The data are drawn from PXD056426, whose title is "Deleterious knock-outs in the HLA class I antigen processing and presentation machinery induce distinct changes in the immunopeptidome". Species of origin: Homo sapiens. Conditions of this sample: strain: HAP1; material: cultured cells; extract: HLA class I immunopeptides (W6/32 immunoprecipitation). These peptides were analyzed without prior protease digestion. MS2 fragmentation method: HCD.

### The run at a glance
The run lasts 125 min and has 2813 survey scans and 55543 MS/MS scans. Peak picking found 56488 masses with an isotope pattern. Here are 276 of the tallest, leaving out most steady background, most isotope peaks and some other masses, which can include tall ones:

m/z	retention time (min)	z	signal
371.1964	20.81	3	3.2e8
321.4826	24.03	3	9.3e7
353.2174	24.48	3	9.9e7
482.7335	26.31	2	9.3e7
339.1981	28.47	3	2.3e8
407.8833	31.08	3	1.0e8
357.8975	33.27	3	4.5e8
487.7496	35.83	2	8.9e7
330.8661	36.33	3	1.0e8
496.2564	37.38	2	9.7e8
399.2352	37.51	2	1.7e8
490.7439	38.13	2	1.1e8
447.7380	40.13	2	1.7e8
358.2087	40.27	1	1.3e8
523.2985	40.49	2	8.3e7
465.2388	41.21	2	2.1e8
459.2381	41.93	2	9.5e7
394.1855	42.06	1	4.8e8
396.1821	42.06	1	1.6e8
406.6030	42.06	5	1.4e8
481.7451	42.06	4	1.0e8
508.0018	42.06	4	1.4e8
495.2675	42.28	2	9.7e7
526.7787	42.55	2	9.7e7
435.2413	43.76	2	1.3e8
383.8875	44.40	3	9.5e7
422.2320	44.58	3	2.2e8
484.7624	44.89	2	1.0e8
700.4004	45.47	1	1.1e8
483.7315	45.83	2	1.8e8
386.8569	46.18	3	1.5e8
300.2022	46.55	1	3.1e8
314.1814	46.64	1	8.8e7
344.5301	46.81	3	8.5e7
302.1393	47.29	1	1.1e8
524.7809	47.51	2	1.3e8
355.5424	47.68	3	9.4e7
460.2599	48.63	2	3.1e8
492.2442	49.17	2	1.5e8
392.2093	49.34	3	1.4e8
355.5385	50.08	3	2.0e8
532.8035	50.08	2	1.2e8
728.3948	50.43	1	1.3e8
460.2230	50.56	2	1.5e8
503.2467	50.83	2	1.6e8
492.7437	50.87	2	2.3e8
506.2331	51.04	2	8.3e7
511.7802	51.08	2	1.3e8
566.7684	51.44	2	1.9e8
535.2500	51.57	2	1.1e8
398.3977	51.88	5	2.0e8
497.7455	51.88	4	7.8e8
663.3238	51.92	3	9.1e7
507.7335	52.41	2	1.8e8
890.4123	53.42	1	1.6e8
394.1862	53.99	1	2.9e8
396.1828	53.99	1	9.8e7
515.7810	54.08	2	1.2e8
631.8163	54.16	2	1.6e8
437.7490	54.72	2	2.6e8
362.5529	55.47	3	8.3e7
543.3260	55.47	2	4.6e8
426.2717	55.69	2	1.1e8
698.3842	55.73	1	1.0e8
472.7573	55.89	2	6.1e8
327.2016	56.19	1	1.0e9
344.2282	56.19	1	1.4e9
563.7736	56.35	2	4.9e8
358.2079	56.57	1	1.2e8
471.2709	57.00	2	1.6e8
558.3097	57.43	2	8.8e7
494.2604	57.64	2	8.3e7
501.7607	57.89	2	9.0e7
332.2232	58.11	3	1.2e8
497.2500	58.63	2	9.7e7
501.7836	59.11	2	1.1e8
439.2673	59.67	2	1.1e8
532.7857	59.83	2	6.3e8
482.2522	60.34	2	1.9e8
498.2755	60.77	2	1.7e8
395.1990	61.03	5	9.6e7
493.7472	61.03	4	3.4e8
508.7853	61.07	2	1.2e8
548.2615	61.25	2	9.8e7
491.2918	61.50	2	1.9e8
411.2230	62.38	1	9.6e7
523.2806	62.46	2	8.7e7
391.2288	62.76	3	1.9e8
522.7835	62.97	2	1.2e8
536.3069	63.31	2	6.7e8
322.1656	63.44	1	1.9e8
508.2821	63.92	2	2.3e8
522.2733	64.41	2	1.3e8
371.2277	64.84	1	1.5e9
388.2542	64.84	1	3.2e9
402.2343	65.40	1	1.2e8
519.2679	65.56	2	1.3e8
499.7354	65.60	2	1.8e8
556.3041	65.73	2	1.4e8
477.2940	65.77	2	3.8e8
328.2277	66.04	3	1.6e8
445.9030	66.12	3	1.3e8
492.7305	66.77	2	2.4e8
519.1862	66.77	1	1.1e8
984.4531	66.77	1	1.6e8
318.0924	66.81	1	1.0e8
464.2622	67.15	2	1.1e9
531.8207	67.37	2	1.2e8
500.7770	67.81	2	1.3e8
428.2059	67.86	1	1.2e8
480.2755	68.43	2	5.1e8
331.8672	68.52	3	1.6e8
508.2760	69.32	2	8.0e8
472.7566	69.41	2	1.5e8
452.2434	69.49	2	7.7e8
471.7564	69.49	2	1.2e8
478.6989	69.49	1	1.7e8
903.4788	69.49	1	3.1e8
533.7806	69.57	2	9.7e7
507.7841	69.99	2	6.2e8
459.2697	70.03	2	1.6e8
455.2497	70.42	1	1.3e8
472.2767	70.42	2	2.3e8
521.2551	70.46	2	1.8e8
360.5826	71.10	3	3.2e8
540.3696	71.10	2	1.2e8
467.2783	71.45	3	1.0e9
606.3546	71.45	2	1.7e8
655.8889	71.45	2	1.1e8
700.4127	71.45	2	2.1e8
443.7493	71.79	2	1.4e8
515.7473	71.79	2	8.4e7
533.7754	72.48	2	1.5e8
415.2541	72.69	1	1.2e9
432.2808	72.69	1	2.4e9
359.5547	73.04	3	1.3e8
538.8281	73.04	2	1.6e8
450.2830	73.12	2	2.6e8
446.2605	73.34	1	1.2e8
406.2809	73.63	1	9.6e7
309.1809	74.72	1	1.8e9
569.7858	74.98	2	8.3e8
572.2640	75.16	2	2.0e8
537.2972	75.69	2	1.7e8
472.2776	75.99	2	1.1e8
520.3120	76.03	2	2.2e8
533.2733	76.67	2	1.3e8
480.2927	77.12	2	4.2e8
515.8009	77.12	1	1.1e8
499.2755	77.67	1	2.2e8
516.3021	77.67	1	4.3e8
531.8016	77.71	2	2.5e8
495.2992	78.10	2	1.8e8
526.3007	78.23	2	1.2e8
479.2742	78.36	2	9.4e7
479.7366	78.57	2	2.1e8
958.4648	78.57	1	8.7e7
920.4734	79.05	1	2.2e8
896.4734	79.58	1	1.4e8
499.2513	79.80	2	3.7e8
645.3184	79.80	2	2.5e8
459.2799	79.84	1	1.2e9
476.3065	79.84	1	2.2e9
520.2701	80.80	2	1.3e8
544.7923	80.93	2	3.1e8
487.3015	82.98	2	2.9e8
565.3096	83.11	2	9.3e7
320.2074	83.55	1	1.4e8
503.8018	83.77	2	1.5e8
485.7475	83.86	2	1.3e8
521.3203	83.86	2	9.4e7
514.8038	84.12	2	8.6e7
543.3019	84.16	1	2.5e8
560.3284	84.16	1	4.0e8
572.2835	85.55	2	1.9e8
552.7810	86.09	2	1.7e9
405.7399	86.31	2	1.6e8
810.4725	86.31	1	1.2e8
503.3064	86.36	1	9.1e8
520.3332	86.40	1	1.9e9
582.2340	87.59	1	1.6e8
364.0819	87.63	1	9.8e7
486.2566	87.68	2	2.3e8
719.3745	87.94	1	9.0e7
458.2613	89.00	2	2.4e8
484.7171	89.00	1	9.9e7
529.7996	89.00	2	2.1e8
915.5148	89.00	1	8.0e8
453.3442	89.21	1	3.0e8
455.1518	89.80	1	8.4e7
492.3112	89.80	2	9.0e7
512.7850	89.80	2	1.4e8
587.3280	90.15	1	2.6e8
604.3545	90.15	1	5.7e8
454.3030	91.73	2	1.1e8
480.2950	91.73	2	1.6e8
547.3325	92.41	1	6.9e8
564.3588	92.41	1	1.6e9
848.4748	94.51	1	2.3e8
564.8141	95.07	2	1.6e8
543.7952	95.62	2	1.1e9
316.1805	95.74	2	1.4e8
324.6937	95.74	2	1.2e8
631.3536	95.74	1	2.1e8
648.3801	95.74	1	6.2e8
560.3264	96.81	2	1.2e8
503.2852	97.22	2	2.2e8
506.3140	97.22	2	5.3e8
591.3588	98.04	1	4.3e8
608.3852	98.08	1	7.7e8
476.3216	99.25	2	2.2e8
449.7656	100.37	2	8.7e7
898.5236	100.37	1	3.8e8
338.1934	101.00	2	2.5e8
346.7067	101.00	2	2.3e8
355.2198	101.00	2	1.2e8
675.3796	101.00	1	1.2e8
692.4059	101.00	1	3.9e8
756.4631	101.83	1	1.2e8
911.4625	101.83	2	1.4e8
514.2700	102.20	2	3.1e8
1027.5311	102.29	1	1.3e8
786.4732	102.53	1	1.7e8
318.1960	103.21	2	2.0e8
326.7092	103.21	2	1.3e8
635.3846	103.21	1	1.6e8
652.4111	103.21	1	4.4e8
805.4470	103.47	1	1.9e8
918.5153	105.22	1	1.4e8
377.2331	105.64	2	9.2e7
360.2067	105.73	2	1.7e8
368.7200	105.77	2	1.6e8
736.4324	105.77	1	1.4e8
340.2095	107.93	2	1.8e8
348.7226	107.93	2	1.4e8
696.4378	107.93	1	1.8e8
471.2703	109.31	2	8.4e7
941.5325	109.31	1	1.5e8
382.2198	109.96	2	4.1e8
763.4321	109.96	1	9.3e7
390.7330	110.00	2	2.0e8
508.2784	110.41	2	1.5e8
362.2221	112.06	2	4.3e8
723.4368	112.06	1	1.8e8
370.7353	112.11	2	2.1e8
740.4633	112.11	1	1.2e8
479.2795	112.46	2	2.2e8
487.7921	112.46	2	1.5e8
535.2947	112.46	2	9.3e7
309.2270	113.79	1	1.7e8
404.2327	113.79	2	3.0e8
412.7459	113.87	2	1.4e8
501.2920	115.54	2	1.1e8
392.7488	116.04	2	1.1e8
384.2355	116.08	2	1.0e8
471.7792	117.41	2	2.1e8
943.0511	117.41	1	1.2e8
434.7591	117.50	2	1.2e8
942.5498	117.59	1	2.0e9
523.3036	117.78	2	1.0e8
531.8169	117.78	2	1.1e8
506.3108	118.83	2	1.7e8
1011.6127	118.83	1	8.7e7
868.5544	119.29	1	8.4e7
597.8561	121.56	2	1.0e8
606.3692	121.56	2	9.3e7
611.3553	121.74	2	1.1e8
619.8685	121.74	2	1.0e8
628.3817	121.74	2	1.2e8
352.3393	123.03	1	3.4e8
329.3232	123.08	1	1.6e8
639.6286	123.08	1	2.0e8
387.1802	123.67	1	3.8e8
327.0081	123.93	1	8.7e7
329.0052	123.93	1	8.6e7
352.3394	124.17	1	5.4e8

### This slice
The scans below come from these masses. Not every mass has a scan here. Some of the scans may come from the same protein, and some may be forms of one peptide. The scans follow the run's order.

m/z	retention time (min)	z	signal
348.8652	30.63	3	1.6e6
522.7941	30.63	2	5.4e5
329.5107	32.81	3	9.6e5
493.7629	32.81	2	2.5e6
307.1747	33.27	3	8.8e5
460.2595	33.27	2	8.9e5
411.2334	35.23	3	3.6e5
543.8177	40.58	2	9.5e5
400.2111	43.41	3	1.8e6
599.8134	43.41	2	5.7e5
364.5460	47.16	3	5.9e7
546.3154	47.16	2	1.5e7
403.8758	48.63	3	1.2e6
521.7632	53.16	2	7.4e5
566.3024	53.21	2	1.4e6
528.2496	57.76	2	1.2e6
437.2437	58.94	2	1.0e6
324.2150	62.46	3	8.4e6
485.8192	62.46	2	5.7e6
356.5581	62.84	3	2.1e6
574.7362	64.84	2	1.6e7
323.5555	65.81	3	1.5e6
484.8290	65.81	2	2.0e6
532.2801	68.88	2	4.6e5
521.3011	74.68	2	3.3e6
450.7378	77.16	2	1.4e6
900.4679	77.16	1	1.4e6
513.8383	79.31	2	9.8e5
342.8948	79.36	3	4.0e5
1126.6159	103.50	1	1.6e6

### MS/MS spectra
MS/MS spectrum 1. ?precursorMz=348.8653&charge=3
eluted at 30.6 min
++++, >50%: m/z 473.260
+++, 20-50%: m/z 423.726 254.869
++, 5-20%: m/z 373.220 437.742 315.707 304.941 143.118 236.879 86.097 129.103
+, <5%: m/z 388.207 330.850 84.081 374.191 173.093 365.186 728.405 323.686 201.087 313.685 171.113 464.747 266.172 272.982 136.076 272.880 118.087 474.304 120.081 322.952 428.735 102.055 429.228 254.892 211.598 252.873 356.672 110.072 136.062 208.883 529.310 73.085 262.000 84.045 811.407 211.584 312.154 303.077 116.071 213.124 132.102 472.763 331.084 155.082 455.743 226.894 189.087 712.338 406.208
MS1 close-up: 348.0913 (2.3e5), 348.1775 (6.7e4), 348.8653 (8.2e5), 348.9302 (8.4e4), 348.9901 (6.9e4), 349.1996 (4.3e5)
Top candidate: VAEDRTRVV (near certain)
From: Polypeptide N-acetylgalactosaminyltransferase 2 (GALNT2, Q10471)
Assigned peaks: 84.045 is imm E-H2O, 102.055 is imm E, 118.087 is y1, 143.118 is a2, 171.113 is b2, 173.093 is AE-CO internal, 201.087 is AE internal, 315.707 is y5^2, 373.220 is y6^2, 406.208 is b7-NH3^2, 428.735 is y7-H2O^2, 429.228 is y7-NH3^2, 437.742 is y7^2, 455.743 is b8-NH3^2, 464.747 is y8-NH3^2, 473.260 is y8^2, 474.304 is y4, 728.405 is y6-NH3, 811.407 is b7-NH3

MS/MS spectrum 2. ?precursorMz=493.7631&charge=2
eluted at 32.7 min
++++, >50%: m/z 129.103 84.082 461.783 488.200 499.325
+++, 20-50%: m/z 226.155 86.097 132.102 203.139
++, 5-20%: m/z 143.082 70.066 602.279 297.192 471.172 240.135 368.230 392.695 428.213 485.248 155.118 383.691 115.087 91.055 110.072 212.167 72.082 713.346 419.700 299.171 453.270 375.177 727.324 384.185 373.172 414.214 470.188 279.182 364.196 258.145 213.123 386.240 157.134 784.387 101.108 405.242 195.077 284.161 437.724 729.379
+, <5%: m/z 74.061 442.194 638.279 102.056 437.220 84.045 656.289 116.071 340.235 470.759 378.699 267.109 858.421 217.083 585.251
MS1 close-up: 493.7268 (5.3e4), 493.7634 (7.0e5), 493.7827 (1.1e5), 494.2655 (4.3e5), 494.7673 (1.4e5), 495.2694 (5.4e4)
Top candidate: KEDDPKAAL (near certain)
From: COP9 signalosome complex subunit 2 (COPS2, P61201)
Assigned peaks: 70.066 is imm P, 84.045 is imm E-H2O, 84.082 is imm K-NH3, 86.097 is imm L/I, 101.108 is a1, 102.056 is imm E, 132.102 is y1, 203.139 is y2, 240.135 is b2-H2O, 258.145 is b2, 297.192 is PKA internal, 368.230 is PKAA internal, 373.172 is b3, 383.691 is b7-H2O^2, 384.185 is b7-NH3^2, 392.695 is b7^2, 419.700 is b8-NH3^2, 428.213 is b8^2, 470.188 is b4-H2O, 471.172 is b4-NH3, 485.248 is precursor-NH3^2, 488.200 is b4, 499.325 is y5, 585.251 is b5, 713.346 is b6, 729.379 is y7, 784.387 is b7, 858.421 is y8

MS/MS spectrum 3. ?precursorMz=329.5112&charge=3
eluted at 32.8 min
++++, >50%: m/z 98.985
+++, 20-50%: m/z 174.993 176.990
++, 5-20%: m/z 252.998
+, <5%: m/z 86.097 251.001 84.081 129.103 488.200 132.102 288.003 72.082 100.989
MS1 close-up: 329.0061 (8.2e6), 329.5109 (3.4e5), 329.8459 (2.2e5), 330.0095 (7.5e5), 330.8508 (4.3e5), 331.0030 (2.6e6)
Top candidate: KEDDPKAAL (very likely)
From: COP9 signalosome complex subunit 2 (COPS2, P61201)
Assigned peaks: 84.081 is imm K-NH3, 86.097 is imm L/I, 132.102 is y1, 488.200 is b4

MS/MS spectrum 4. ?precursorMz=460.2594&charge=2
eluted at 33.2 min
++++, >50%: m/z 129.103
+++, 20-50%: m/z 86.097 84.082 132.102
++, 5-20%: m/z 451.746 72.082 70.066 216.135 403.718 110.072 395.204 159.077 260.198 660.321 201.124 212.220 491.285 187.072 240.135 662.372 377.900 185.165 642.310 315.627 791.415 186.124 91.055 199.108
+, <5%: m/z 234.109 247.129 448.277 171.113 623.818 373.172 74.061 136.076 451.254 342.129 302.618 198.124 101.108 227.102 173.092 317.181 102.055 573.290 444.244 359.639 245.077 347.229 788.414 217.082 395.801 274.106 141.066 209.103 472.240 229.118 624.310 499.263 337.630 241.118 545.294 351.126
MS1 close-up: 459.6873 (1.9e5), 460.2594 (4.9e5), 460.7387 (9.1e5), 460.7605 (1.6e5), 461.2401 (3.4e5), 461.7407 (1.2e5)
Top candidate: KEDVTSKL (near certain)
From: Anillin (ANLN, Q9NQW6)
Assigned peaks: 72.082 is imm V, 74.061 is imm T, 84.082 is imm K-NH3, 86.097 is imm L/I, 101.108 is a1, 102.055 is imm E, 132.102 is y1, 240.135 is b2-H2O, 241.118 is b2-NH3, 260.198 is y2, 317.181 is TSK internal, 347.229 is y3, 373.172 is b3, 444.244 is a4, 448.277 is y4, 451.254 is precursor-H2O^2, 451.746 is precursor-NH3^2, 472.240 is b4, 545.294 is a5, 573.290 is b5, 642.310 is b6-H2O, 660.321 is b6, 662.372 is y6, 788.414 is b7, 791.415 is y7

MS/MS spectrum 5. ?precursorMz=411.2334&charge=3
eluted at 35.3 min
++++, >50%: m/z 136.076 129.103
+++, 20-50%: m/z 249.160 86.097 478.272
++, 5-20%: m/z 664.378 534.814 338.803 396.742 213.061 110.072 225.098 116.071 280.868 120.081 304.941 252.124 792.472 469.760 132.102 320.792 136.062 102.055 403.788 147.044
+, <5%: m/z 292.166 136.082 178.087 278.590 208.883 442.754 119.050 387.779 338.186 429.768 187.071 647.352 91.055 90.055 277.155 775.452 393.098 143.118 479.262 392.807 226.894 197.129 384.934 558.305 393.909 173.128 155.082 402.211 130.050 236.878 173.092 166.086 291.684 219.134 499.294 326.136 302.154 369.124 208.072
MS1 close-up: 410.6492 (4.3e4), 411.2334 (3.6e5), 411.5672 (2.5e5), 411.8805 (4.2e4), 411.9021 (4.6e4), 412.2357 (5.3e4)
Top candidate: YIYKGKKFNA (near certain)
From: Splicing factor YJU2 (YJU2, Q9BW85)
Assigned peaks: 86.097 is imm L/I, 90.055 is y1, 120.081 is imm F, 136.076 is imm Y, 187.071 is y2-NH3, 249.160 is a2, 277.155 is b2, 292.166 is YK internal, 396.742 is y7^2, 469.760 is y8-NH3^2, 478.272 is y8^2, 479.262 is y4, 534.814 is y9^2, 647.352 is y6-NH3, 664.378 is y6, 775.452 is y7-NH3, 792.472 is y7

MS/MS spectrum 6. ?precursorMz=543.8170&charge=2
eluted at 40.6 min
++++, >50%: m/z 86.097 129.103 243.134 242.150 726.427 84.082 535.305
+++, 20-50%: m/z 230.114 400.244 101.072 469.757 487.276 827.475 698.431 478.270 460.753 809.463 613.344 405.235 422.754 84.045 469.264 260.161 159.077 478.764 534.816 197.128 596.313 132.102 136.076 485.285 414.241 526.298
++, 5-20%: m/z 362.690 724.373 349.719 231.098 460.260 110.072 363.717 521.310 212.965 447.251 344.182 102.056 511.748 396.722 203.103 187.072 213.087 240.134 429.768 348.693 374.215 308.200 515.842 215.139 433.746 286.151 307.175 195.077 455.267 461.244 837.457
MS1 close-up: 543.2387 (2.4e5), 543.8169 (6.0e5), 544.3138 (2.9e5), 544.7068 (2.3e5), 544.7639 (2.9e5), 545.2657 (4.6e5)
Top candidate: REAKQLTQL (near certain)
From: CBY1-interacting BAR domain-containing protein 1 (CIBAR1, A1XBS5)
Assigned peaks: 84.045 is imm E-H2O, 84.082 is imm K-NH3, 86.097 is imm L/I, 101.072 is imm Q, 102.056 is imm E, 132.102 is y1, 197.128 is LT-H2O internal, 215.139 is LT internal, 230.114 is TQ internal, 242.150 is y2-H2O, 243.134 is y2-NH3, 260.161 is y2, 286.151 is b2, 307.175 is b5^2, 344.182 is y3-NH3, 363.717 is b6^2, 405.235 is b7-H2O^2, 414.241 is b7^2, 469.264 is b8-H2O^2, 469.757 is b8-NH3^2, 478.270 is b8^2, 485.285 is b4, 534.816 is precursor-H2O^2, 535.305 is precursor-NH3^2, 596.313 is b5-NH3, 613.344 is b5, 698.431 is a6, 726.427 is b6, 809.463 is b7-H2O, 827.475 is b7

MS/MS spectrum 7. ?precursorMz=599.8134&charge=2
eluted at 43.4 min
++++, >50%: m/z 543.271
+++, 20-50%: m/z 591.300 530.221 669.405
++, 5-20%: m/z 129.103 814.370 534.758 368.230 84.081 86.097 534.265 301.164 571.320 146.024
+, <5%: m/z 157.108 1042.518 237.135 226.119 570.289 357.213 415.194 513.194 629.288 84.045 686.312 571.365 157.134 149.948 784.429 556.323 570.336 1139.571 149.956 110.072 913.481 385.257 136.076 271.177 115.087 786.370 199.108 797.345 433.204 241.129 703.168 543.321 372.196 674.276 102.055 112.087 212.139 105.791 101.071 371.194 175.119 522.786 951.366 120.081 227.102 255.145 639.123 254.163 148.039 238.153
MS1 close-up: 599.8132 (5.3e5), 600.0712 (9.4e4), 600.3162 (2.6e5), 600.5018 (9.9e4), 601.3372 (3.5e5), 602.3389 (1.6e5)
Top candidate: REEDVGQPRL (near certain)
From: Diphosphomevalonate decarboxylase (MVD, P53602)
Assigned peaks: 84.045 is imm E-H2O, 86.097 is imm L/I, 101.071 is imm Q, 102.055 is imm E, 112.087 is imm R-NH3, 226.119 is QP internal, 254.163 is PR internal, 271.177 is y2-NH3, 368.230 is y3-NH3, 385.257 is y3, 415.194 is b3, 513.194 is b4-NH3, 530.221 is b4, 534.265 is b9^2, 570.336 is y5, 591.300 is precursor-NH3^2, 629.288 is b5, 669.405 is y6, 686.312 is b6, 784.429 is y7, 786.370 is a7, 797.345 is b7-NH3, 814.370 is b7, 913.481 is y8, 1042.518 is y9

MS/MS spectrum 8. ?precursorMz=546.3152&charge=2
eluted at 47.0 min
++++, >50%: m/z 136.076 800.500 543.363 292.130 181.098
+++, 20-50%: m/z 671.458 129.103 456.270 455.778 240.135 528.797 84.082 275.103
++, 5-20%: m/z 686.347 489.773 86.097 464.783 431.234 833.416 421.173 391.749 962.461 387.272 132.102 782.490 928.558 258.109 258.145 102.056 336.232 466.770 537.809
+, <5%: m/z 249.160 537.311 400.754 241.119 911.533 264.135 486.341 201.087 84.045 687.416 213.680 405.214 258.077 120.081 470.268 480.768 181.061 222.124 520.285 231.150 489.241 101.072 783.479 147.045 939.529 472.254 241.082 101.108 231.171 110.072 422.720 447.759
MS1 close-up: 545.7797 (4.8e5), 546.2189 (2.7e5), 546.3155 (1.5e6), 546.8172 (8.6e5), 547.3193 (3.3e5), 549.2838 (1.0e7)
Top candidate: YQEKGVRVL (near certain)
From: Actin-related protein 2 (ACTR2, P61160)
Assigned peaks: 84.045 is imm E-H2O, 84.082 is imm K-NH3, 86.097 is imm L/I, 101.072 is imm Q, 101.108 is imm K, 102.056 is imm E, 132.102 is y1, 136.076 is imm Y, 231.171 is y2, 240.135 is EK-H2O internal, 258.109 is QE internal, 258.145 is EK internal, 264.135 is a2, 275.103 is b2-NH3, 292.130 is b2, 336.232 is y6^2, 387.272 is y3, 391.749 is y7-H2O^2, 400.754 is y7^2, 421.173 is b3, 422.720 is b7-NH3^2, 431.234 is b7^2, 455.778 is y8-H2O^2, 456.270 is y8-NH3^2, 464.783 is y8^2, 472.254 is b8-NH3^2, 480.768 is b8^2, 486.341 is y4, 537.311 is precursor-H2O^2, 537.809 is precursor-H2O^2 M+1, 543.363 is y5, 671.458 is y6, 782.490 is y7-H2O, 783.479 is y7-NH3, 800.500 is y7, 911.533 is y8-NH3, 928.558 is y8

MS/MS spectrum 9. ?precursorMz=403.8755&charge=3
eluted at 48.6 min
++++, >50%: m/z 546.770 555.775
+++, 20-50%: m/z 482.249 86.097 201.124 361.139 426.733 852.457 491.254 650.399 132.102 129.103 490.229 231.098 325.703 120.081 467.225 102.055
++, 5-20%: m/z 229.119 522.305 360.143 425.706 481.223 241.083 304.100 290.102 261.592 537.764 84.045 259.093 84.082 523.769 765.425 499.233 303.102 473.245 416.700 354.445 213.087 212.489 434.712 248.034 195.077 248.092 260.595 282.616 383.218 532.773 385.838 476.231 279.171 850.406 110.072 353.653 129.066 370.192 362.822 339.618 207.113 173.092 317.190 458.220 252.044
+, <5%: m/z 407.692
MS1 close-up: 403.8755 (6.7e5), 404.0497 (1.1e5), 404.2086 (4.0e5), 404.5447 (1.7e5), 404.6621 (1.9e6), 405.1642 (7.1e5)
Top candidate: VEESDKRSFL (near certain)
From: ATP-dependent RNA helicase DDX3X (DDX3X, O00571)
Assigned peaks: 84.045 is imm E-H2O, 84.082 is imm K-NH3, 86.097 is imm L/I, 102.055 is imm E, 120.081 is imm F, 132.102 is y1, 201.124 is a2, 229.119 is b2, 231.098 is EE-CO internal, 241.083 is EE-H2O internal, 259.093 is EE internal, 279.171 is y2, 317.190 is y5-NH3^2, 325.703 is y5^2, 383.218 is y6^2, 426.733 is y7^2, 482.249 is y8-H2O^2, 491.254 is y8^2, 522.305 is y4, 546.770 is y9-H2O^2, 555.775 is y9^2, 650.399 is y5, 765.425 is y6, 852.457 is y7

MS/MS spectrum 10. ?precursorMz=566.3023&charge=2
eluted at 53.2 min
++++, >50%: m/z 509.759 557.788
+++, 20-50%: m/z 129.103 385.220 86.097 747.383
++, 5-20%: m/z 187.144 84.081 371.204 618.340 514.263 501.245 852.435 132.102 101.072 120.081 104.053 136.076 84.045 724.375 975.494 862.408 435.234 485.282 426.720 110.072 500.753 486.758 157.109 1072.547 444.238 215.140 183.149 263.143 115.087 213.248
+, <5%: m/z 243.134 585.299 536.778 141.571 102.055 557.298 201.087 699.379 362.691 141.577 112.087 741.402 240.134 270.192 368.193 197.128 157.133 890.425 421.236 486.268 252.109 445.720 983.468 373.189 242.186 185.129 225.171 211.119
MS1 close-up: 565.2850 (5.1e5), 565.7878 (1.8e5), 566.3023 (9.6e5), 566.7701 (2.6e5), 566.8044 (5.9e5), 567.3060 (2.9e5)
Top candidate: RLDEARQML (near certain)
From: Nuclear pore complex protein Nup85 (NUP85, Q9BW27)
Assigned peaks: 84.045 is imm E-H2O, 86.097 is imm L/I, 101.072 is imm Q, 102.055 is imm E, 104.053 is imm M, 112.087 is imm R-NH3, 132.102 is y1, 201.087 is EA internal, 263.143 is y2, 270.192 is b2, 362.691 is b6-NH3^2, 368.193 is b3-NH3, 371.204 is b6^2, 373.189 is y3-H2O, 385.220 is b3, 426.720 is b7-NH3^2, 435.234 is b7^2, 486.268 is a4, 500.753 is b8^2, 514.263 is b4, 557.298 is precursor-H2O^2, 557.788 is precursor-NH3^2, 585.299 is b5, 618.340 is y5, 724.375 is b6-NH3, 741.402 is b6, 747.383 is y6, 852.435 is b7-NH3, 862.408 is y7, 975.494 is y8, 983.468 is b8-NH3

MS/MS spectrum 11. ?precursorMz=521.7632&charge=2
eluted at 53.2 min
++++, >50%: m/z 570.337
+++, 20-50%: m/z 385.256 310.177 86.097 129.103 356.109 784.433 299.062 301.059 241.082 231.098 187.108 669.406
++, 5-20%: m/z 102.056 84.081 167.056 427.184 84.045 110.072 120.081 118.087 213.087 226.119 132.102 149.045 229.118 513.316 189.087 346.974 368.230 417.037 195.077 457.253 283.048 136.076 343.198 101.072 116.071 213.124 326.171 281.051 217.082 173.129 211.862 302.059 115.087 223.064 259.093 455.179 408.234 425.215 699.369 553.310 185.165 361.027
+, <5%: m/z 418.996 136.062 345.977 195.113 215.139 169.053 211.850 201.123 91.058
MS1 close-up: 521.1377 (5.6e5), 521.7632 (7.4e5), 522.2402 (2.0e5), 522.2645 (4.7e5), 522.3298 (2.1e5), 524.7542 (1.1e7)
Compared with scan 7, this peptide measures about 156.10 Da lighter. The peaks in common include that scan's y3, y5, y6 and y7. Moved by the same mass: scan 7's b3 to 259.093 (b2 here).
Top candidate: EEDVGQPRL (near certain)
From: Diphosphomevalonate decarboxylase (MVD, P53602)
Assigned peaks: 84.045 is imm E-H2O, 86.097 is imm L/I, 101.072 is imm Q, 102.056 is a1, 132.102 is y1, 226.119 is QP internal, 231.098 is a2, 241.082 is b2-H2O, 259.093 is b2, 356.109 is b3-H2O, 368.230 is y3-NH3, 385.256 is y3, 455.179 is b4-H2O, 513.316 is y4, 553.310 is y5-NH3, 570.337 is y5, 669.406 is y6, 784.433 is y7

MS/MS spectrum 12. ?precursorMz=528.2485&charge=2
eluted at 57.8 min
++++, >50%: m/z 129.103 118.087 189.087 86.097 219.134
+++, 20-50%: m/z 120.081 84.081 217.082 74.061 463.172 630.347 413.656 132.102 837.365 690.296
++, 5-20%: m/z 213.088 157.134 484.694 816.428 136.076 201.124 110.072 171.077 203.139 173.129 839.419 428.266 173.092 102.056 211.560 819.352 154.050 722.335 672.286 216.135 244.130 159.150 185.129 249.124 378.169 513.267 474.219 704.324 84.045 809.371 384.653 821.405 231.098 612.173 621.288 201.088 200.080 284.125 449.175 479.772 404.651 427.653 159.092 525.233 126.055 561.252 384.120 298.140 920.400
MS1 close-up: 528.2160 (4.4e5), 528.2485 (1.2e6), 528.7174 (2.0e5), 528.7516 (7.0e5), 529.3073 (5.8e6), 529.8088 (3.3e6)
Top candidate: SEDKTEFTV (near certain)
From: Alanine--tRNA ligase, cytoplasmic (AARS1, P49588)
Assigned peaks: 74.061 is imm T, 84.045 is imm E-H2O, 84.081 is imm K-NH3, 102.056 is imm E, 118.087 is y1, 120.081 is imm F, 189.087 is a2, 201.124 is y2-H2O, 217.082 is b2, 219.134 is y2, 378.169 is TEF internal, 474.219 is EDKT internal, 561.252 is b5, 672.286 is b6-H2O, 690.296 is b6, 809.371 is a7, 819.352 is b7-H2O, 821.405 is y7-H2O, 837.365 is b7, 839.419 is y7, 920.400 is b8-H2O

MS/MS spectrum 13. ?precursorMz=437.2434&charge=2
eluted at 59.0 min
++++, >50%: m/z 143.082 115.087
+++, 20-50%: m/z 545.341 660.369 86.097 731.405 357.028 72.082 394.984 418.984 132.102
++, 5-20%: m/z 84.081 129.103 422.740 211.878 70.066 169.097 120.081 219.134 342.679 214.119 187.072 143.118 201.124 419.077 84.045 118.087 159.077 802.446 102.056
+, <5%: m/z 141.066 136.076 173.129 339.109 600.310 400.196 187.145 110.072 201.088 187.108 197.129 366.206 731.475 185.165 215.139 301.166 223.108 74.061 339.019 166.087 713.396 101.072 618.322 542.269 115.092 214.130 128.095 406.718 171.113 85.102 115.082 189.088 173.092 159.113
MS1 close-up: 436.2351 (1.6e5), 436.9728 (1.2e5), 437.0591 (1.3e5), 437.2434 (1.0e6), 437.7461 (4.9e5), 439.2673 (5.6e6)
Top candidate: AAADGRLSL (near certain)
From: Ras-associating and dilute domain-containing protein (RADIL, Q96JH8)
Assigned peaks: 86.097 is imm L/I, 115.087 is a2, 132.102 is y1, 143.082 is b2, 159.077 is AD-CO internal, 187.072 is AD internal, 201.124 is y2-H2O, 214.119 is b3, 214.130 is GR internal, 219.134 is y2, 366.206 is y7^2, 400.196 is ADGR internal, 542.269 is b6, 545.341 is y5, 660.369 is y6, 713.396 is y7-H2O, 731.405 is y7, 802.446 is y8

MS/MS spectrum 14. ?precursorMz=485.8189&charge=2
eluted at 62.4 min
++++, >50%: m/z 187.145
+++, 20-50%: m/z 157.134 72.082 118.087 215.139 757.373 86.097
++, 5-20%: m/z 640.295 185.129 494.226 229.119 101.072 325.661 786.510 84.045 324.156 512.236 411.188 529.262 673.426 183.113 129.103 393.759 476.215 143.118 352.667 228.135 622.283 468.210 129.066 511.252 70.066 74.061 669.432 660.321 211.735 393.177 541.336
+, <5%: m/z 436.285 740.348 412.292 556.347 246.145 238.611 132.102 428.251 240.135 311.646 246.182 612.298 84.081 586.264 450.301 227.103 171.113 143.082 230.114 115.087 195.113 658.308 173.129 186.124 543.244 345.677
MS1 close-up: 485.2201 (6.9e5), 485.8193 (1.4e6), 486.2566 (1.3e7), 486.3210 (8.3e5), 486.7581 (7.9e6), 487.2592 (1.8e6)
Top candidate: ALLGKIEKV (very likely)
From: Polypeptide N-acetylgalactosaminyltransferase 2 (GALNT2, Q10471)
Assigned peaks: 72.082 is imm V, 84.045 is imm E-H2O, 84.081 is imm K-NH3, 86.097 is imm L/I, 118.087 is y1, 157.134 is a2, 185.129 is b2, 246.182 is y2, 393.759 is y7^2, 412.292 is LLGK internal, 428.251 is GKIE internal, 450.301 is y8^2, 673.426 is y6, 786.510 is y7

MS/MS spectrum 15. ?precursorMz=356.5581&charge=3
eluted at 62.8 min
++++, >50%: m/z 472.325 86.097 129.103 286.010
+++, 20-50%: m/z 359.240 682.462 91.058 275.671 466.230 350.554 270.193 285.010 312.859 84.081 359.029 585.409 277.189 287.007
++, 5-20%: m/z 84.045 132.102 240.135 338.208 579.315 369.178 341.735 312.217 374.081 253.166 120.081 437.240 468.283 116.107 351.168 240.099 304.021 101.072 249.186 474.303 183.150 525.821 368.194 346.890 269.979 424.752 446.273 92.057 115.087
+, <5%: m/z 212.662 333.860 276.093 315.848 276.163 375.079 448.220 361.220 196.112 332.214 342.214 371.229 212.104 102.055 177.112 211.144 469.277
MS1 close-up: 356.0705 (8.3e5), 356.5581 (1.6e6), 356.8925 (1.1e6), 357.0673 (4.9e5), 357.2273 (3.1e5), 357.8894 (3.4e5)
Top candidate: QEKPLLRAL (near certain)
From: Acyl-CoA 6-desaturase (FADS2, O95864)
Assigned peaks: 84.045 is imm E-H2O, 84.081 is imm K-NH3, 86.097 is imm L/I, 101.072 is a1, 102.055 is imm E, 132.102 is y1, 183.150 is PL-CO internal, 211.144 is PL internal, 240.099 is b2-H2O, 270.193 is LR internal, 341.735 is y6^2, 342.214 is y3-NH3, 350.554 is precursor-H2O^3, 359.240 is y3, 368.194 is b3-H2O, 369.178 is b3-NH3, 424.752 is b7-NH3^2, 466.230 is b4-NH3, 468.283 is EKPL internal, 472.325 is y4, 579.315 is b5-NH3, 585.409 is y5, 682.462 is y6

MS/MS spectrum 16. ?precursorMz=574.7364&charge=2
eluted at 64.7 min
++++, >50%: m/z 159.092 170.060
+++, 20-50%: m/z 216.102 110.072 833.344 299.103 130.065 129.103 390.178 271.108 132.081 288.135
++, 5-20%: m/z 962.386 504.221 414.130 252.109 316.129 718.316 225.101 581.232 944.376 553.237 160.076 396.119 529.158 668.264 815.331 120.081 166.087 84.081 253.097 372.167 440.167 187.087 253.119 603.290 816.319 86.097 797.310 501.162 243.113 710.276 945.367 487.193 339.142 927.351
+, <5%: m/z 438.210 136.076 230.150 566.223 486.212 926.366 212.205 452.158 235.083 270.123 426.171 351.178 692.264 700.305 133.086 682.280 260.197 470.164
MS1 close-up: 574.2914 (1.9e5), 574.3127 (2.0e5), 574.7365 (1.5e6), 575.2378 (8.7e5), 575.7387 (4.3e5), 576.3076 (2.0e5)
Top candidate: WEDDVNHSF (near certain)
From: Anillin (ANLN, Q9NQW6)
Assigned peaks: 110.072 is imm H, 120.081 is imm F, 159.092 is imm W, 166.087 is y1, 252.109 is NH internal, 253.119 is y2, 288.135 is a2, 316.129 is b2, 339.142 is NHS internal, 351.178 is VNH internal, 372.167 is y3-H2O, 390.178 is y3, 438.210 is VNHS internal, 440.167 is b7-NH3^2, 486.212 is y4-H2O, 487.193 is y4-NH3, 504.221 is y4, 566.223 is precursor-NH3^2, 603.290 is y5, 700.305 is y6-H2O, 718.316 is y6, 815.331 is y7-H2O, 816.319 is y7-NH3, 833.344 is y7, 944.376 is y8-H2O, 945.367 is y8-NH3, 962.386 is y8

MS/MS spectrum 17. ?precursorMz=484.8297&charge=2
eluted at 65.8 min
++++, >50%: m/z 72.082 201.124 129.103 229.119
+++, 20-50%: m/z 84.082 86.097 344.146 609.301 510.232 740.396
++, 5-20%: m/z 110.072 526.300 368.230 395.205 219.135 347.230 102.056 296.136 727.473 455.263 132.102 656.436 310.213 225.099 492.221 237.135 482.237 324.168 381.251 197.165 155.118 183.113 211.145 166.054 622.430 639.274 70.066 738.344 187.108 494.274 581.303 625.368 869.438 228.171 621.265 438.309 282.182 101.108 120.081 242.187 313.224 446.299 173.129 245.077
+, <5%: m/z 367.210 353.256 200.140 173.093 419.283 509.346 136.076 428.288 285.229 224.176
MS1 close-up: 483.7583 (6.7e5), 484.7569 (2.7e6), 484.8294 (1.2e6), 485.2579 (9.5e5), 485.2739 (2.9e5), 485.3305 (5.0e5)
Top candidate: KIAPLVKSL (near certain)
From: Acyl-CoA 6-desaturase (FADS2, O95864)
Assigned peaks: 70.066 is imm P, 72.082 is imm V, 84.082 is imm K-NH3, 86.097 is imm L/I, 101.108 is a1, 132.102 is y1, 201.124 is y2-H2O, 219.135 is y2, 224.176 is b2-H2O, 242.187 is b2, 282.182 is IAP internal, 285.229 is a3, 310.213 is PLV internal, 313.224 is b3, 347.230 is y3, 381.251 is APLV internal, 419.283 is b8^2, 428.288 is y4-H2O, 438.309 is PLVK internal, 446.299 is y4, 622.430 is b6, 656.436 is y6, 727.473 is y7
Probable second peptide in the scan: VEDVASHVL, charge 2, m/z 484.76; its peaks: 229.119 is b2, 344.146 is b3, 368.230 is y3, 455.263 is y4, 526.300 is y5, 625.368 is y6, 738.344 is b7, 740.396 is y7, 869.438 is y8

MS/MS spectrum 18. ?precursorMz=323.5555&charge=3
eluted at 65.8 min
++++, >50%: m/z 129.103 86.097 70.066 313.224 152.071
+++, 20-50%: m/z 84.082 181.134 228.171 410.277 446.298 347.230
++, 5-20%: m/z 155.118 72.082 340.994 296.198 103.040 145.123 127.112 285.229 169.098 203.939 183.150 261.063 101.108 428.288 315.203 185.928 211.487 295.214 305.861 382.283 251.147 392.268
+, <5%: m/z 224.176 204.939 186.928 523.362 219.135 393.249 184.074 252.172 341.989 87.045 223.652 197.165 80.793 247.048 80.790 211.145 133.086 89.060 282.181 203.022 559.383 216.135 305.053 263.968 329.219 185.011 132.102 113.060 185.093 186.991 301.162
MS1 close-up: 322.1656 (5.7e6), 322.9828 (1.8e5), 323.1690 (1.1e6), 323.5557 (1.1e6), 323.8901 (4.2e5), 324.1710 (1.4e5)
Same neutral mass as scan 17, at another charge and at about the same time. Shared peaks include that scan's b3, y1, y2, y3 and y4.
Top candidate: KIAPLVKSL (near certain)
From: Acyl-CoA 6-desaturase (FADS2, O95864)
Assigned peaks: 70.066 is imm P, 72.082 is imm V, 84.082 is imm K-NH3, 86.097 is imm L/I, 101.108 is a1, 132.102 is y1, 169.098 is AP internal, 183.150 is PL-CO internal, 211.145 is PL internal, 216.135 is KS internal, 219.135 is y2, 223.652 is y4^2, 224.176 is b2-H2O, 228.171 is VK internal, 282.181 is IAP internal, 285.229 is a3, 295.214 is b3-H2O, 296.198 is b3-NH3, 313.224 is b3, 315.203 is VKS internal, 329.219 is y3-H2O, 347.230 is y3, 382.283 is a4, 392.268 is b4-H2O, 393.249 is b4-NH3, 410.277 is b4, 428.288 is y4-H2O, 446.298 is y4, 523.362 is b5, 559.383 is y5

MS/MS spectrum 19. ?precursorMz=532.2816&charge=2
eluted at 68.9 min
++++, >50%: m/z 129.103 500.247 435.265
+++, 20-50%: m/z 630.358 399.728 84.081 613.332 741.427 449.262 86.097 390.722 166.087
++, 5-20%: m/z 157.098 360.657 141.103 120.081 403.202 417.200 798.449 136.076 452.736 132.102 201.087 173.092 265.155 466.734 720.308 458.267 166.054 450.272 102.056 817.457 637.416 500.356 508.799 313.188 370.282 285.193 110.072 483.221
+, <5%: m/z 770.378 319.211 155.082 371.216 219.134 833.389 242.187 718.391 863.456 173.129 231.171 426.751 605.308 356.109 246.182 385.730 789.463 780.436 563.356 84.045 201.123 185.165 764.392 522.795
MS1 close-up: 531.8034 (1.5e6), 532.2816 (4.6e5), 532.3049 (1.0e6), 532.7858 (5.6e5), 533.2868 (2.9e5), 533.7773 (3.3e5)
Top candidate: [Gln->pyro-Glu]-QEDAHRIVL (very likely)
From: Patatin-like phospholipase domain-containing protein 6 (PNPLA6, Q8IY17)
Assigned peaks: 84.045 is a1, 86.097 is imm L/I, 102.056 is imm E, 110.072 is imm H, 132.102 is y1, 231.171 is y2, 319.211 is y5^2, 356.109 is b3, 360.657 is b6^2, 417.200 is b7^2, 466.734 is b8^2, 500.356 is y4, 637.416 is y5, 720.308 is b6, 833.389 is b7
Probable second peptide in the scan: REVDIKGVF, charge 2, m/z 531.80; its peaks: 166.087 is y1, 265.155 is y2, 450.272 is y4, 500.247 is b4, 563.356 is y5, 613.332 is b5, 741.427 is b6, 798.449 is b7

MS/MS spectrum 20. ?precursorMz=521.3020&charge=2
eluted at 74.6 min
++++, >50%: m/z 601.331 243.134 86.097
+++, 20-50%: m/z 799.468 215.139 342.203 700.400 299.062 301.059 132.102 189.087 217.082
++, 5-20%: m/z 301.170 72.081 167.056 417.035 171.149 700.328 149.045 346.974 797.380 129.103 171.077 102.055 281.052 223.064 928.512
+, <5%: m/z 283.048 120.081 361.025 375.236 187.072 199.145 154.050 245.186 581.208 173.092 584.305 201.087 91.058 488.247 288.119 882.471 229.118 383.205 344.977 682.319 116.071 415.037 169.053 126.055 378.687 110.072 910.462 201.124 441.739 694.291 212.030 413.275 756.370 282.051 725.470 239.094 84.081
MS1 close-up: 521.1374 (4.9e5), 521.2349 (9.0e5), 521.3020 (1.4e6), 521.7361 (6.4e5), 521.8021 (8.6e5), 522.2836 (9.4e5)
Top candidate: LEVVPERSL (near certain)
From: Phagosome assembly factor 1 (PHAF1, Q9BSU1)
Assigned peaks: 72.081 is imm V, 86.097 is imm L/I, 102.055 is imm E, 132.102 is y1, 171.149 is VV-CO internal, 199.145 is VV internal, 201.124 is y2-H2O, 215.139 is a2, 229.118 is EV internal, 243.134 is b2, 301.170 is y5^2, 342.203 is b3, 375.236 is y3, 383.205 is PER internal, 584.305 is y5-NH3, 601.331 is y5, 700.400 is y6, 799.468 is y7, 928.512 is y8

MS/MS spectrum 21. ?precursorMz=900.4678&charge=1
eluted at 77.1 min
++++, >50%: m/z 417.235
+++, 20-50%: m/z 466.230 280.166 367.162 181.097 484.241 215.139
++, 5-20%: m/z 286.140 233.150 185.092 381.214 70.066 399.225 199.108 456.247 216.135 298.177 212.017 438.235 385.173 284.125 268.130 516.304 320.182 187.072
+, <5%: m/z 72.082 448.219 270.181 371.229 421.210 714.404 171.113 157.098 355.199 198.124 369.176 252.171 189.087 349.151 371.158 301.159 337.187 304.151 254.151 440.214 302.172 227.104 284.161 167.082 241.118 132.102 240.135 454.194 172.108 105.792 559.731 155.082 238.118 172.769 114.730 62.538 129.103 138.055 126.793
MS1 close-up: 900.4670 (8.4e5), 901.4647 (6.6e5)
Top candidate: GEPTVPSTL (near certain)
From: Hydroxyacylglutathione hydrolase, mitochondrial (HAGH, Q16775)
Assigned peaks: 70.066 is imm P, 72.082 is imm V, 132.102 is y1, 157.098 is PS-CO internal, 167.082 is PS-H2O internal, 171.113 is PT-CO internal, 181.097 is PT-H2O internal, 185.092 is PS internal, 187.072 is b2, 189.087 is ST internal, 199.108 is PT internal, 215.139 is y2-H2O, 227.104 is EP internal, 233.150 is y2, 268.130 is PST-H2O internal, 280.166 is PTV-H2O internal, 284.125 is b3, 284.161 is VPS internal, 286.140 is PST internal, 298.177 is PTV internal, 302.172 is y3-H2O, 320.182 is y3, 367.162 is b4-H2O, 385.173 is b4, 399.225 is y4-H2O, 417.235 is y4, 456.247 is a5, 466.230 is b5-H2O, 484.241 is b5, 516.304 is y5, 714.404 is y7

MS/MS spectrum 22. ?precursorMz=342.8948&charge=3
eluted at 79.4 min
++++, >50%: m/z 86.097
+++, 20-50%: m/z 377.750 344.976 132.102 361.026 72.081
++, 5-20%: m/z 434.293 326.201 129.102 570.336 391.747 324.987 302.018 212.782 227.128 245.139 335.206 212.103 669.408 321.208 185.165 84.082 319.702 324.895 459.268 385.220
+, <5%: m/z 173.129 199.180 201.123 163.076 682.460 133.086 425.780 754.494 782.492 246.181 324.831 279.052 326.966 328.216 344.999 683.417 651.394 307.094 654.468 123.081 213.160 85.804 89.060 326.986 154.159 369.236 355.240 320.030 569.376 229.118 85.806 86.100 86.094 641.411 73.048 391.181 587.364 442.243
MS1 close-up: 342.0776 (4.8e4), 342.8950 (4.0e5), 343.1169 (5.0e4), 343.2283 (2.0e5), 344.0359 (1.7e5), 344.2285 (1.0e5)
Top candidate: RLDGKVIIL (near certain)
From: Dehydrogenase/reductase SDR family member 6 (BDH2, Q9BUT1)
Assigned peaks: 72.081 is imm V, 84.082 is imm K-NH3, 86.097 is imm L/I, 132.102 is y1, 326.201 is b6-H2O^2, 335.206 is b6^2, 385.220 is b3, 391.747 is b7^2, 442.243 is b4, 570.336 is b5, 641.411 is a6, 651.394 is b6-H2O, 669.408 is b6, 754.494 is a7, 782.492 is b7

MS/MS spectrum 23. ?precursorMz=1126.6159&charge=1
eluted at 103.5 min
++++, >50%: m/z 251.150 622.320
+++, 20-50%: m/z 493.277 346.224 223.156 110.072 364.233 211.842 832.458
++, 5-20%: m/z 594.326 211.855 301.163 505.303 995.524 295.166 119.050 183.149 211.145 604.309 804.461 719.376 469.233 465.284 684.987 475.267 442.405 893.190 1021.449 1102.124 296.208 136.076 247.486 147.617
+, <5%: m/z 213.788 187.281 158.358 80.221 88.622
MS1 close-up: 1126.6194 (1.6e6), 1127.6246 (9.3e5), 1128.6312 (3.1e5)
Top candidate: HLLEEPIYL (near certain)
From: tRNA-specific adenosine deaminase 1 (ADAT1, Q9BUB4)
Assigned peaks: 110.072 is imm H, 136.076 is imm Y, 183.149 is PI-CO internal, 211.145 is PI internal, 223.156 is a2, 251.150 is b2, 295.166 is y2, 364.233 is b3, 465.284 is a4, 469.233 is LEEP internal, 475.267 is b4-H2O, 493.277 is b4, 505.303 is y4, 594.326 is a5, 604.309 is b5-H2O, 622.320 is b5, 719.376 is b6, 804.461 is a7, 832.458 is b7, 995.524 is b8

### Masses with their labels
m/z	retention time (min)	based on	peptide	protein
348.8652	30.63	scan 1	VAEDRTRVV	GALNT2
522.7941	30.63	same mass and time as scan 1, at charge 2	VAEDRTRVV	GALNT2
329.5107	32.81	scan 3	KEDDPKAAL	COPS2
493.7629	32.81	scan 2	KEDDPKAAL	COPS2
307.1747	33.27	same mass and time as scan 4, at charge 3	KEDVTSKL	ANLN
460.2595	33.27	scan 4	KEDVTSKL	ANLN
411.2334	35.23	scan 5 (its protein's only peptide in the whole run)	YIYKGKKFNA	YJU2 (rests on one peptide)
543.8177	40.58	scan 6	REAKQLTQL	CIBAR1
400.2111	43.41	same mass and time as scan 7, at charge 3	REEDVGQPRL	MVD
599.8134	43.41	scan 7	REEDVGQPRL	MVD
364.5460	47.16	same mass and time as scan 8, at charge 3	YQEKGVRVL	ACTR2
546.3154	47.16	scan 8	YQEKGVRVL	ACTR2
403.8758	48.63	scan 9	VEESDKRSFL	DDX3X
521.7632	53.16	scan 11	EEDVGQPRL	MVD
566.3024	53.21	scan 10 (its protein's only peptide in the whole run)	RLDEARQML	NUP85 (rests on one peptide)
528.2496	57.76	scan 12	SEDKTEFTV	AARS1
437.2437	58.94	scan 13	AAADGRLSL	RADIL
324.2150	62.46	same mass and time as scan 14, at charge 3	ALLGKIEKV	GALNT2
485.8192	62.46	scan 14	ALLGKIEKV	GALNT2
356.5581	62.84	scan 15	QEKPLLRAL	FADS2
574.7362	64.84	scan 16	WEDDVNHSF	ANLN
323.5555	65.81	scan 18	KIAPLVKSL	FADS2
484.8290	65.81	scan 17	KIAPLVKSL	FADS2
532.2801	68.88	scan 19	[Gln->pyro-Glu]-QEDAHRIVL	PNPLA6
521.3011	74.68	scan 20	LEVVPERSL	PHAF1
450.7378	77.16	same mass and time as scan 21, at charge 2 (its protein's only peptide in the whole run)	GEPTVPSTL	HAGH (rests on one peptide)
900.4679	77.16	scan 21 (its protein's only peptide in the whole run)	GEPTVPSTL	HAGH (rests on one peptide)
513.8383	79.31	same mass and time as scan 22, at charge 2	RLDGKVIIL	BDH2
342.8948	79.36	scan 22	RLDGKVIIL	BDH2
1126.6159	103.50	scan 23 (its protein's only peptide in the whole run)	HLLEEPIYL	ADAT1 (rests on one peptide)

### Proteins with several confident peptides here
- Scans 1 and 14: 2 peptides of Polypeptide N-acetylgalactosaminyltransferase 2 (GALNT2, Q10471). These scans cover residues 185-193 and 241-249 of its 571 residues.
- Scans 4 and 16: 2 peptides of Anillin (ANLN, Q9NQW6). These scans cover residues 212-220 and 696-703 of its 1124 residues.
- Scans 7 and 11: 2 peptides of Diphosphomevalonate decarboxylase (MVD, P53602). These scans cover residues 70-79 of its 400 residues.
- Scans 15, 17 and 18: 2 peptides of Acyl-CoA 6-desaturase (FADS2, O95864). These scans cover residues 398-406 and 415-423 of its 444 residues.